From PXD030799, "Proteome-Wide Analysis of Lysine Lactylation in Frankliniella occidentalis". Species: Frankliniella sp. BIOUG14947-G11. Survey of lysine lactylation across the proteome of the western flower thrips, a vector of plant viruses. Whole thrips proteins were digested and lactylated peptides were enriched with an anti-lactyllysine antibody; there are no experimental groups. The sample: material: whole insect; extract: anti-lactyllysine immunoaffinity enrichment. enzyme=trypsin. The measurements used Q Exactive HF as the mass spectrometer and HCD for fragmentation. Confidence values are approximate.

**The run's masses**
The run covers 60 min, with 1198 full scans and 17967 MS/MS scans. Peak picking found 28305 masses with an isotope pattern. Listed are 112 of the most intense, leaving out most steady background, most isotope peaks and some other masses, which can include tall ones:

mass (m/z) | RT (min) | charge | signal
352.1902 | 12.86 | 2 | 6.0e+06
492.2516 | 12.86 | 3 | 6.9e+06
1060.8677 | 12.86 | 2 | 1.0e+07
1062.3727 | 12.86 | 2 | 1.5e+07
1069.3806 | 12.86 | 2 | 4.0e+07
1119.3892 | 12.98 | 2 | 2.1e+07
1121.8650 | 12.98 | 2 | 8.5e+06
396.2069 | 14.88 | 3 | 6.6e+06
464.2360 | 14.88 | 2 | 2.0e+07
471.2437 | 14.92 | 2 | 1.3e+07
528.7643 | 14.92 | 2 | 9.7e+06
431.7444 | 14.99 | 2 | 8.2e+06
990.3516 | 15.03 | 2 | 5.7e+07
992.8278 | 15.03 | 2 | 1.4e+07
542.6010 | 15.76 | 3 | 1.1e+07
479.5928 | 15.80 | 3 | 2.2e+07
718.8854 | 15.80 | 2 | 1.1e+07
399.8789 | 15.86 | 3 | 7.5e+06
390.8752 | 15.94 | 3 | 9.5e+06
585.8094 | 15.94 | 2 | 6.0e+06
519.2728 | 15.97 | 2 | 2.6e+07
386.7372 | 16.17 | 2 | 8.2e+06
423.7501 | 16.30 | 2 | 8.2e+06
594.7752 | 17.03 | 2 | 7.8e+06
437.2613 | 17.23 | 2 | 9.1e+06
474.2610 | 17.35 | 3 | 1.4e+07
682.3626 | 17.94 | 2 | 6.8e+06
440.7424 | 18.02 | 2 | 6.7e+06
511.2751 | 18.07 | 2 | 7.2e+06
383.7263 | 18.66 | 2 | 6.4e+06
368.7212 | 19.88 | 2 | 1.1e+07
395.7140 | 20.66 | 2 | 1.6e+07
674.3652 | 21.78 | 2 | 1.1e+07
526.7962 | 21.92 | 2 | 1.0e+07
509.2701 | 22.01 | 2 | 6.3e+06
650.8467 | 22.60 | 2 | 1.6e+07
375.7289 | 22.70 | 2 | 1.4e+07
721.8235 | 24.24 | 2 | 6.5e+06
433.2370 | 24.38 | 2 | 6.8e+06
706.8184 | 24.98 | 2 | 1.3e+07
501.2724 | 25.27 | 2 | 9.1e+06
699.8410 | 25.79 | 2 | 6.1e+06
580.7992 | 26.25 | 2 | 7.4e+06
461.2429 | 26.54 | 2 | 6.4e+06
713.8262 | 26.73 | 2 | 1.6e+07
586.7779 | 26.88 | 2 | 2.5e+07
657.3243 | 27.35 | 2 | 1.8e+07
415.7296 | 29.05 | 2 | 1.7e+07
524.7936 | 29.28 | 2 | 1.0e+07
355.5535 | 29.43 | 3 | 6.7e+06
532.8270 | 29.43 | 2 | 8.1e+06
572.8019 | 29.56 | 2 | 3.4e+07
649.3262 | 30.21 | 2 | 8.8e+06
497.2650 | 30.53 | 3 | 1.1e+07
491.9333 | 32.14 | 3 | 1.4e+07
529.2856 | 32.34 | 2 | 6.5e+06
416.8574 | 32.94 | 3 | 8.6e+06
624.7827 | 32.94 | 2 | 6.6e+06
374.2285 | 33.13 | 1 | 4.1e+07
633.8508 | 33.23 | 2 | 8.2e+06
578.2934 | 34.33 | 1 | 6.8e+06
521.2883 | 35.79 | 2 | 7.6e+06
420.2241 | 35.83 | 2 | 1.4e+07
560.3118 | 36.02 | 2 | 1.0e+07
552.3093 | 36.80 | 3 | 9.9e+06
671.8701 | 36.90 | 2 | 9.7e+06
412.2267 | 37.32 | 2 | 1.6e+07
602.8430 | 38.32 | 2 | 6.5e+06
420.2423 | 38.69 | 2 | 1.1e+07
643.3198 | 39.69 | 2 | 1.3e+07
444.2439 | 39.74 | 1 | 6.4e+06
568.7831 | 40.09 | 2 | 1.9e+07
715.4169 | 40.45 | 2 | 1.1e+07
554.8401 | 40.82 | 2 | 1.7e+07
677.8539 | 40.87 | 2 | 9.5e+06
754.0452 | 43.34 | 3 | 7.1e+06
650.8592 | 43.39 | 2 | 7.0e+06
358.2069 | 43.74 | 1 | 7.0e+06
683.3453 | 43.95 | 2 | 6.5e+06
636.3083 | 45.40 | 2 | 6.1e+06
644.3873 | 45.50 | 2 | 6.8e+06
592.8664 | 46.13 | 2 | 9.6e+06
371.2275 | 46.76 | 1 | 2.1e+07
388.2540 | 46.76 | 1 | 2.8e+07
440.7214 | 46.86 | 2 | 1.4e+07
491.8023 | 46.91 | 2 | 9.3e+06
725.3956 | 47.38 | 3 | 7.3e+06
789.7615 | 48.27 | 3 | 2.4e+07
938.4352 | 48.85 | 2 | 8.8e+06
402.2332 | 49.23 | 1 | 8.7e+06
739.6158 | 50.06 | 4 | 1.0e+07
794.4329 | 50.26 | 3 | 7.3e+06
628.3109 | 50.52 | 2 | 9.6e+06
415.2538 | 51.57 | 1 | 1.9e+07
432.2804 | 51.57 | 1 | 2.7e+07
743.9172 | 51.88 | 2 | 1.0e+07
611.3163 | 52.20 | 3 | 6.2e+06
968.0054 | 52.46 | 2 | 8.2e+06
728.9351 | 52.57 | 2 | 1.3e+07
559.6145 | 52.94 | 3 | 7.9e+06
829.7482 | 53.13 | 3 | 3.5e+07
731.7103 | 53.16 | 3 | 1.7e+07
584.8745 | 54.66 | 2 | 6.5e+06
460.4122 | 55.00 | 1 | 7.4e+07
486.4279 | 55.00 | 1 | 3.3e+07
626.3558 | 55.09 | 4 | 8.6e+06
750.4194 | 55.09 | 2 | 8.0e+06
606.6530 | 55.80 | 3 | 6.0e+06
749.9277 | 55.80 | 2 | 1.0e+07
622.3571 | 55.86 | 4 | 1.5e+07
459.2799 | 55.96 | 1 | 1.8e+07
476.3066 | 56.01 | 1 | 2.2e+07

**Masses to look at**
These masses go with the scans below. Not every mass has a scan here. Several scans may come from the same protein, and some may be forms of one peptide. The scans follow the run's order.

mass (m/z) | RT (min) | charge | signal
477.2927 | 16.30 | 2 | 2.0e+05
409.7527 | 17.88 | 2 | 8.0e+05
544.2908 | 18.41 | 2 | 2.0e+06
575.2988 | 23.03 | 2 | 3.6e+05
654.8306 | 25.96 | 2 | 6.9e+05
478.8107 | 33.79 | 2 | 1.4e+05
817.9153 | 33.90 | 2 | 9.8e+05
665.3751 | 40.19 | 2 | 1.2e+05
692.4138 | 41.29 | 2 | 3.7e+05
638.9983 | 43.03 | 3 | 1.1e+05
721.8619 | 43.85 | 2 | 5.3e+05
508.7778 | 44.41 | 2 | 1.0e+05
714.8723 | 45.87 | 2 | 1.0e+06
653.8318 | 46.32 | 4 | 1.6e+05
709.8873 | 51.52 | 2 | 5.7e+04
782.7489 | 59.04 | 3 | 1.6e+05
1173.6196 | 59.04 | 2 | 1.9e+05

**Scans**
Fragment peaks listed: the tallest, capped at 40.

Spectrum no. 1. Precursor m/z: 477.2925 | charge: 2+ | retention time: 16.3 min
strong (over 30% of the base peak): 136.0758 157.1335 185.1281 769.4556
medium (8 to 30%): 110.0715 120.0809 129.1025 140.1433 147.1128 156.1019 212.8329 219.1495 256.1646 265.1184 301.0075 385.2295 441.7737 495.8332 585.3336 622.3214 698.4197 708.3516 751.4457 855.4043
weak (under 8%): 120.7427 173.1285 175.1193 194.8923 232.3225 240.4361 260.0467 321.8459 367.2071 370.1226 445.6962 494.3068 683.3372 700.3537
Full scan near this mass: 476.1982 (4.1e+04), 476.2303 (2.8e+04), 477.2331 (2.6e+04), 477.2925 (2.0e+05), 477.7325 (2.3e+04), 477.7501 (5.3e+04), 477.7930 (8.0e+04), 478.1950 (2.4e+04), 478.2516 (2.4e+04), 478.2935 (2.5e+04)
Peptide call: ALALK[Lactyl]HTK
Conf.: 0.90
Peaks accounted for:
147.11	y1+
585.33	y4+
698.42	y5+
769.46	y6+
385.23	y6++
441.77	y7++
185.13	b2+
256.16	b3+
129.10	y1-H2O+
367.21	y3-H2O+
751.45	y6-H2O+
157.13	a2+
110.07	immonium H

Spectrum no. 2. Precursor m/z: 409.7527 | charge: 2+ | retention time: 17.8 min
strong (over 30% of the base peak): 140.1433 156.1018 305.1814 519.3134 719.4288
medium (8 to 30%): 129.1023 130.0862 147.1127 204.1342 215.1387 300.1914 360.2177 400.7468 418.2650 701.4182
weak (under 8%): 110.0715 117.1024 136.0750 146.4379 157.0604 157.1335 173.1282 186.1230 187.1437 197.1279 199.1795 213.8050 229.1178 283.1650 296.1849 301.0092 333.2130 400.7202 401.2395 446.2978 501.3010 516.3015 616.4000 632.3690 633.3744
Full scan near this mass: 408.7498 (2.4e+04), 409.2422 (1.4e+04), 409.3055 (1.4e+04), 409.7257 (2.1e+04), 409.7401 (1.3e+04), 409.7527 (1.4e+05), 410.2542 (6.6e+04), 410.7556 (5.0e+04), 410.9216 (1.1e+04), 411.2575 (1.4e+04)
Peptide call: VK[Lactyl]TLTGK
Conf.: 0.90
Peaks accounted for:
147.11	y1+
204.13	y2+
305.18	y3+
418.27	y4+
519.31	y5+
719.43	y6+
360.22	y6++
300.19	b2+
401.24	b3+
129.10	y1-H2O+
130.09	y1-NH3+
186.12	y2-H2O+
501.30	y5-H2O+
701.42	y6-H2O+
283.17	b2-NH3+
400.75	prec-H2O++
187.14	internal TL-CO
197.13	internal TL-H2O
215.14	internal TL
516.30	internal K[Lactyl]TLT

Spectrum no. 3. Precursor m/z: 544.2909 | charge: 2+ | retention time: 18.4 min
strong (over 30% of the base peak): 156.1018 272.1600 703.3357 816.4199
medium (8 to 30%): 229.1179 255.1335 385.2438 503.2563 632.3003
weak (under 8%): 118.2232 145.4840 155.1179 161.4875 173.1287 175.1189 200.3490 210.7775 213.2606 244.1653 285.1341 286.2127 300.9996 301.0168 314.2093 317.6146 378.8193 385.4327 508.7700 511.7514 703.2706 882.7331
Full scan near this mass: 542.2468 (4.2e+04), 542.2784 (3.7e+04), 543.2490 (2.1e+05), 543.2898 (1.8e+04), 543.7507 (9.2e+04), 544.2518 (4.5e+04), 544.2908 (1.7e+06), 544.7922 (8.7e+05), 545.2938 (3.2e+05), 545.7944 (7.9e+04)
Peptide call: AK[Lactyl]LAEQAER
Conf.: 0.90
Peaks accounted for:
175.12	y1+
503.26	y4+
632.30	y5+
703.34	y6+
816.42	y7+
508.77	y8++
272.16	b2+
385.24	b3+
255.13	b2-NH3+
244.17	a2+
286.21	internal K[Lactyl]L-CO
314.21	internal K[Lactyl]L

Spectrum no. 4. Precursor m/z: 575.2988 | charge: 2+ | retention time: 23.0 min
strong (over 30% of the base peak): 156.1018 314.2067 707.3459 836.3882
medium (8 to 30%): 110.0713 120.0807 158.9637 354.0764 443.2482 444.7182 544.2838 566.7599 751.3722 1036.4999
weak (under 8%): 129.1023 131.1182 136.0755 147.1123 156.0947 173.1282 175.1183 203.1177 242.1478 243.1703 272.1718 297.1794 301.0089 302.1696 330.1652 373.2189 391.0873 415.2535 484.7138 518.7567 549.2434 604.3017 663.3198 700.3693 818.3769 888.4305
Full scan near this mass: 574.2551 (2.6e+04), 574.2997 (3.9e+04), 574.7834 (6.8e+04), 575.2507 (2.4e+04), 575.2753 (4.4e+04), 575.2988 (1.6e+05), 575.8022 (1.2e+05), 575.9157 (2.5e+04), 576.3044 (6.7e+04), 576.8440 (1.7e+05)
Peptide call: LK[Lactyl]EYGNTPR
Conf.: 0.90
Peaks accounted for:
175.12	y1+
272.17	y2+
373.22	y3+
544.28	y5+
707.35	y6+
836.39	y7+
1036.50	y8+
518.76	y8++
314.21	b2+
443.25	b3+
818.38	y7-H2O+
297.18	b2-NH3+
415.25	a3+
302.17	internal K[Lactyl]E-CO
330.17	internal K[Lactyl]E
136.08	immonium Y

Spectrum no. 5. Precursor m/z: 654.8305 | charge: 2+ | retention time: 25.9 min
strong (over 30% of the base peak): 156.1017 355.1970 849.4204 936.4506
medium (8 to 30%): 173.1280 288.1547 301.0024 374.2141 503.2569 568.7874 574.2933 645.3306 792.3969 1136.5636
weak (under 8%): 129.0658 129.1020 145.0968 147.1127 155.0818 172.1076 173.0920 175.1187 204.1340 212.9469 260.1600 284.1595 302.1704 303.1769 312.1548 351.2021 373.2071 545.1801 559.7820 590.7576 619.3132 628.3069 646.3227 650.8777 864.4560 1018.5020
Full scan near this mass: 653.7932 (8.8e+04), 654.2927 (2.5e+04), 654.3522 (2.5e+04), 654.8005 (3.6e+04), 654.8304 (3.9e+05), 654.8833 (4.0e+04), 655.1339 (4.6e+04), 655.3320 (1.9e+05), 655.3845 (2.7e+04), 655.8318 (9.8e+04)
Peptide call: ATK[Lactyl]SGFAAEAQR
Conf.: 0.90
Peaks accounted for:
175.12	y1+
303.18	y2+
374.21	y3+
503.26	y4+
574.29	y5+
645.33	y6+
792.40	y7+
849.42	y8+
936.45	y9+
1136.56	y10+
568.79	y10++
619.31	y11++
173.09	b2+
373.21	b3+
628.31	y6-NH3+
559.78	y10-H2O++
155.08	b2-H2O+
355.20	b3-H2O+
145.10	a2+
646.32	prec-NH3++
260.16	internal K[Lactyl]S-CO
284.16	internal TK[Lactyl]-H2O
288.15	internal K[Lactyl]S
302.17	internal TK[Lactyl]

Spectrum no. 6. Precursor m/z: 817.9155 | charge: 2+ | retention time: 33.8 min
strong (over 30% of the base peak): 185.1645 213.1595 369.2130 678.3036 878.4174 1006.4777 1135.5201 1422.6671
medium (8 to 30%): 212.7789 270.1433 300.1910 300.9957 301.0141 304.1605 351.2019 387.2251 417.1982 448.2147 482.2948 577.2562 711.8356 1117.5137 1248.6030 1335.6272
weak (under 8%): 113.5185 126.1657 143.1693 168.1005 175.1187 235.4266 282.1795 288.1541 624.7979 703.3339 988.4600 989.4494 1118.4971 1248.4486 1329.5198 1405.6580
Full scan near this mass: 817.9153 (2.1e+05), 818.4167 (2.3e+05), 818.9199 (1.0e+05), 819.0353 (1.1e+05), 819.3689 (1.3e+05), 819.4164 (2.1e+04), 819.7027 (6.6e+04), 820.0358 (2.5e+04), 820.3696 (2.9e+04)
Peptide call: VISSIEQK[Lactyl]TEGSER
Conf.: 0.90
Peaks accounted for:
175.12	y1+
304.16	y2+
448.21	y4+
577.26	y5+
678.30	y6+
878.42	y7+
1006.48	y8+
1135.52	y9+
1248.60	y10+
1335.63	y11+
1422.67	y12+
711.84	y12++
213.16	b2+
300.19	b3+
387.23	b4+
988.46	y8-H2O+
989.45	y8-NH3+
1117.51	y9-H2O+
1118.50	y9-NH3+
282.18	b3-H2O+
369.21	b4-H2O+
482.29	b5-H2O+
185.16	a2+
270.14	internal ISS-H2O
288.15	internal ISS
417.20	internal SSIE

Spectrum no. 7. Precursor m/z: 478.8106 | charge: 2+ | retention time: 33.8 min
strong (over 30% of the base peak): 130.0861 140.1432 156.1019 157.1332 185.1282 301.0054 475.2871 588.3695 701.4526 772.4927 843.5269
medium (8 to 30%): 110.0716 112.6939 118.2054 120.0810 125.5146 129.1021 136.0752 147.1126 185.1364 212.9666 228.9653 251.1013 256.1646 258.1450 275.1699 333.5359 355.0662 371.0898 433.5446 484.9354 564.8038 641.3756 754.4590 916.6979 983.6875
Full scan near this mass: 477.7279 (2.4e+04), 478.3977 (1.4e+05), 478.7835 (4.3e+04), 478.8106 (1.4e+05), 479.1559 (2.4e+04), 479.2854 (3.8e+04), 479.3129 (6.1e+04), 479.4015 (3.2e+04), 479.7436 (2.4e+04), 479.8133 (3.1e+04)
Peptide call: IAALLK[Lactyl]QK
Conf.: 0.90
Peaks accounted for:
147.11	y1+
275.17	y2+
475.29	y3+
588.37	y4+
701.45	y5+
772.49	y6+
843.53	y7+
185.13	b2+
256.16	b3+
129.10	y1-H2O+
130.09	y1-NH3+
258.15	y2-NH3+
157.13	a2+

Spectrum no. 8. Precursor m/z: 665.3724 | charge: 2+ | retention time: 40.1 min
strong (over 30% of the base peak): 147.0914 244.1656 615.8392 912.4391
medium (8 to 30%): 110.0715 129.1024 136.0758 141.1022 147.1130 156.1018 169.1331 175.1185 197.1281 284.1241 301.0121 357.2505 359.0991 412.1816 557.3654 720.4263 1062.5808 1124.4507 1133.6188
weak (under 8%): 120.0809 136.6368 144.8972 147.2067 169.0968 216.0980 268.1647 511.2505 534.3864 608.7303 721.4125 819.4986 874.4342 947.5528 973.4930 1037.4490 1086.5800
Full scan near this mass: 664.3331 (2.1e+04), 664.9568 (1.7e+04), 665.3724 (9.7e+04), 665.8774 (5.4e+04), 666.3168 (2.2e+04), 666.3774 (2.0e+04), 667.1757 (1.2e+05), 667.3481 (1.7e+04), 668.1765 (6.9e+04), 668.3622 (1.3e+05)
Peptide call: VPADQVYK[Lactyl]LPK
Conf.: 0.90
Peaks accounted for:
147.11	y1+
244.17	y2+
357.25	y3+
557.37	y4+
720.43	y5+
819.50	y6+
947.55	y7+
1062.58	y8+
1133.62	y9+
615.84	y10++
197.13	b2+
268.16	b3+
511.25	b5+
973.49	b8+
1086.58	b9+
129.10	y1-H2O+
169.13	a2+
141.10	internal PA-CO
169.10	internal PA
284.12	internal PAD
412.18	internal PADQ
136.08	immonium Y

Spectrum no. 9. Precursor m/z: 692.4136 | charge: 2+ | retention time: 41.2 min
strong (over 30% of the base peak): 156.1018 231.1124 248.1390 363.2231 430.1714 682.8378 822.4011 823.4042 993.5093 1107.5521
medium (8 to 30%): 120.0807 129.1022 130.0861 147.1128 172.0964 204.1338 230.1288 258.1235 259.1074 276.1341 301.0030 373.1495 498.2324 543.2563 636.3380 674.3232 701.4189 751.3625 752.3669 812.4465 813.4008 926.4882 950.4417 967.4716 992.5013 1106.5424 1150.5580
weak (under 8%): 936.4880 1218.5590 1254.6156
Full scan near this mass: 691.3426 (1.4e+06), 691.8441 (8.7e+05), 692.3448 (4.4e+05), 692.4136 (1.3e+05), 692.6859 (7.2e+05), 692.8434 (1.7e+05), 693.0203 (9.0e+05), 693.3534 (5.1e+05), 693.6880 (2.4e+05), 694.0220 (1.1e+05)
Peptide call: LINTLQPGSIK[Lactyl]K
Conf.: 0.40
Peaks accounted for:
147.11	y1+
701.42	y6+
129.10	y1-H2O+
130.09	y1-NH3+
812.45	y7-NH3+

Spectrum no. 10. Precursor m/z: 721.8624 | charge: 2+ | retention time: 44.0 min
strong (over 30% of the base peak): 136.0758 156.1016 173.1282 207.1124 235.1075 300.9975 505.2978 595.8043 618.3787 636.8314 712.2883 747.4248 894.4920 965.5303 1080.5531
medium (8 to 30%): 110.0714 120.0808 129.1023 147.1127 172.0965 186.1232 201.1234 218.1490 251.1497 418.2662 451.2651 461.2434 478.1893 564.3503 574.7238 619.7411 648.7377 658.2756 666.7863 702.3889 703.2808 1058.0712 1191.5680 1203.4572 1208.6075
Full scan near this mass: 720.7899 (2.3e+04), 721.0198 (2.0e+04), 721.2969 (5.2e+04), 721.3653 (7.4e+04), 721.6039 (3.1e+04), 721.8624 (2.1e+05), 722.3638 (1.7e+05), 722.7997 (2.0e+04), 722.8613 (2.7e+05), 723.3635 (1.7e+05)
Peptide call: AYQDAFEISK[Lactyl]AK
Conf.: 0.90
Peaks accounted for:
147.11	y1+
218.15	y2+
418.27	y3+
505.30	y4+
618.38	y5+
747.42	y6+
894.49	y7+
965.53	y8+
1080.55	y9+
1208.61	y10+
235.11	b2+
478.19	b4+
129.10	y1-H2O+
201.12	y2-NH3+
595.80	y10-H2O++
207.11	a2+
120.08	immonium F
136.08	immonium Y

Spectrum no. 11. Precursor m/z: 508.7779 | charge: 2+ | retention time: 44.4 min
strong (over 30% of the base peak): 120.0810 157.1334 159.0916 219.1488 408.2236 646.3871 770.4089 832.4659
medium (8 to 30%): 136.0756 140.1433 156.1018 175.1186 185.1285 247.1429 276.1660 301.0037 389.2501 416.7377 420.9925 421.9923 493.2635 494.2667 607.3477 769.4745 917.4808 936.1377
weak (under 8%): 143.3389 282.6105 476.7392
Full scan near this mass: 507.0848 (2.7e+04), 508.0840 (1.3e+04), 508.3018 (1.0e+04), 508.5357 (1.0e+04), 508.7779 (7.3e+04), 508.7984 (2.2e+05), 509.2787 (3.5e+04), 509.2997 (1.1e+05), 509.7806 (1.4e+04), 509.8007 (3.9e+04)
Peptide call: VFYLK[Lactyl]M[Oxidation]K
Conf.: 0.65
Other candidates: VFYLKM[Oxidation]K[Lactyl], 0.25
Fragments explained for the leading candidate:
494.27	y3+
607.35	y4+
770.41	y5+
917.48	y6+
247.14	b2+
219.15	a2+
120.08	immonium F
136.08	immonium Y

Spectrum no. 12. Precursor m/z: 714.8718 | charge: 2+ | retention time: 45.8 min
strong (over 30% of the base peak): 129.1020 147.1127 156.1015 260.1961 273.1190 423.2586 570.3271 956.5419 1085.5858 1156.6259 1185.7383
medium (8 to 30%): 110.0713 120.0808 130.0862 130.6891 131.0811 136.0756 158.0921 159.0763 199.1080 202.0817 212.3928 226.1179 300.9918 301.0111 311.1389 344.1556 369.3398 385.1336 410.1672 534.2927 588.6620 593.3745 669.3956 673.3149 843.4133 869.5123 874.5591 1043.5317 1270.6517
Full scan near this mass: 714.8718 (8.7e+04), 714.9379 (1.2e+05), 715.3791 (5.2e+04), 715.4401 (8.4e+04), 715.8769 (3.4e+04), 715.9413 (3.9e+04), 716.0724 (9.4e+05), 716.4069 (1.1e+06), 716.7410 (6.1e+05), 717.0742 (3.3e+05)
Peptide call: ASNAESK[Lactyl]VFYLK
Conf.: 0.90
Peaks accounted for:
147.11	y1+
260.20	y2+
423.26	y3+
570.33	y4+
669.40	y5+
869.51	y6+
956.54	y7+
1085.59	y8+
1156.63	y9+
159.08	b2+
273.12	b3+
344.16	b4+
129.10	y1-H2O+
130.09	y1-NH3+
534.29	y8-H2O++
131.08	a2+
202.08	internal SN
311.14	internal FY
120.08	immonium F
136.08	immonium Y

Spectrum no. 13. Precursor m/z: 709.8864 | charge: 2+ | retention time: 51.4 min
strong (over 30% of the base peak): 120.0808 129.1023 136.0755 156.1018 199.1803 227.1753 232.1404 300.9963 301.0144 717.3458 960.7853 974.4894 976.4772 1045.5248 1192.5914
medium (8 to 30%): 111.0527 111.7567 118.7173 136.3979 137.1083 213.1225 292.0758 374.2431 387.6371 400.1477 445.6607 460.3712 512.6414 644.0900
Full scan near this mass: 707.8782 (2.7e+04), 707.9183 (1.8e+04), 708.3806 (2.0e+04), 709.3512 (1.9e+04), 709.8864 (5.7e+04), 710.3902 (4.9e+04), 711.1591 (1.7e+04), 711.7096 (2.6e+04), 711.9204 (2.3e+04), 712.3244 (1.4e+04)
Peptide call: LIFAGK[Lactyl]QLEDGR
Conf.: 0.40
Peaks accounted for:
232.14	y2+
717.35	y6+
974.49	y8+
1045.52	y9+
1192.59	y10+
227.18	b2+
374.24	b3+
199.18	a2+
120.08	immonium F

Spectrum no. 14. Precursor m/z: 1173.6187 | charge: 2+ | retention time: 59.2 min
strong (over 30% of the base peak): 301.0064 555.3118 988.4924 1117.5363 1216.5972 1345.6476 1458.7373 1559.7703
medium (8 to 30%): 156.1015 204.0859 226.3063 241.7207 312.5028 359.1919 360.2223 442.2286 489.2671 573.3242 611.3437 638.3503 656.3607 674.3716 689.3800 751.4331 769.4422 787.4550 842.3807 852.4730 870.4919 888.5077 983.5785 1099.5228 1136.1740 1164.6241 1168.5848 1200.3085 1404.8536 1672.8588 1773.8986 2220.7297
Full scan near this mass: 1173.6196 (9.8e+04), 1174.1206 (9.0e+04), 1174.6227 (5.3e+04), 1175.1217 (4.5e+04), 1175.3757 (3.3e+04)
Peptide call: TLTGK[Lactyl]TITLEVEPSDSIENVK
Conf.: 0.90
Peaks accounted for:
360.22	y3+
489.27	y4+
689.38	y6+
988.49	y9+
1117.54	y10+
1216.60	y11+
1345.65	y12+
1458.74	y13+
1559.77	y14+
1672.86	y15+
1773.90	y16+
573.32	b5+
674.37	b6+
787.46	b7+
888.51	b8+
1099.52	y10-H2O+
555.31	b5-H2O+
656.36	b6-H2O+
769.44	b7-H2O+
870.49	b8-H2O+
983.58	b9-H2O+
1164.62	prec-H2O++
359.19	internal TGK[Lactyl]

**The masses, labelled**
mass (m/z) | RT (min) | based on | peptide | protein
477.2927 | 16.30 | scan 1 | ALALK[Lactyl]HTK | D-arabitol-phosphate dehydrogenase (A0A6J1SWI7)
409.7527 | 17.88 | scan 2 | VK[Lactyl]TLTGK | Polyubiquitin-B (A0A9C6XB87)
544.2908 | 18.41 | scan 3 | AK[Lactyl]LAEQAER | 14-3-3 protein zeta (A0AAE1I3W6)
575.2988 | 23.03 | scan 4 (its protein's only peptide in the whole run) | LK[Lactyl]EYGNTPR | ABC-type glutathione-S-conjugate transporter (A0A9C6U0P0) (rests on one peptide)
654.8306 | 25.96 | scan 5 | ATK[Lactyl]SGFAAEAQR | Transgelin (A0A9C6XW01)
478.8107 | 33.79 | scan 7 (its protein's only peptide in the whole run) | IAALLK[Lactyl]QK | Uncharacterized protein LOC113217880 (A0A6J1TSW1) (rests on one peptide)
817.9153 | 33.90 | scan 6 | VISSIEQK[Lactyl]TEGSER | 14-3-3 protein zeta (A0AAE1I3W6)
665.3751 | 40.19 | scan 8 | VPADQVYK[Lactyl]LPK | D-arabitol-phosphate dehydrogenase (A0A6J1SWI7)
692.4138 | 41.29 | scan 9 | LINTLQPGSIK[Lactyl]K (only a guess) | Transgelin (A0A9C6XW01), if the peptide is right
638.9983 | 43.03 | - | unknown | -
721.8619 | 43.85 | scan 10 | AYQDAFEISK[Lactyl]AK | 14-3-3 protein zeta (A0AAE1I3W6)
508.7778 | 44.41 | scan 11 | VFYLK[Lactyl]M[Oxidation]K (site uncertain) | 14-3-3 protein zeta (A0AAE1I3W6)
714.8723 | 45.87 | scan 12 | ASNAESK[Lactyl]VFYLK | 14-3-3 protein zeta (A0AAE1I3W6)
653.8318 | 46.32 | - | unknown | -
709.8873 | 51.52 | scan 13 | LIFAGK[Lactyl]QLEDGR (only a guess) | Polyubiquitin-B (A0A9C6XB87), if the peptide is right
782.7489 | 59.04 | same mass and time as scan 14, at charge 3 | TLTGK[Lactyl]TITLEVEPSDSIENVK | Polyubiquitin-B (A0A9C6XB87)
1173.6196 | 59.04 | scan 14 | TLTGK[Lactyl]TITLEVEPSDSIENVK | Polyubiquitin-B (A0A9C6XB87)

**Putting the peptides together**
- Scans 1 and 8: 2 peptides of D-arabitol-phosphate dehydrogenase (LOC113211191, A0A6J1SWI7, Frankliniella occidentalis). These scans cover residues 38-45 and 156-166 of its 376 residues.
- Scans 2 and 14: 2 peptides of Polyubiquitin-B (LOC113208853, A0A9C6XB87, Frankliniella occidentalis). These scans cover residues 66-88 of its 324 residues. Scan 13 may belong here too.
- Scans 3, 6, 10, 11 and 12: 5 peptides of 14-3-3 protein zeta (KUF71_009094, A0AAE1I3W6, Frankliniella fusca). These scans cover residues 12-20, 63-76, 111-124 and 150-161 of its 303 residues.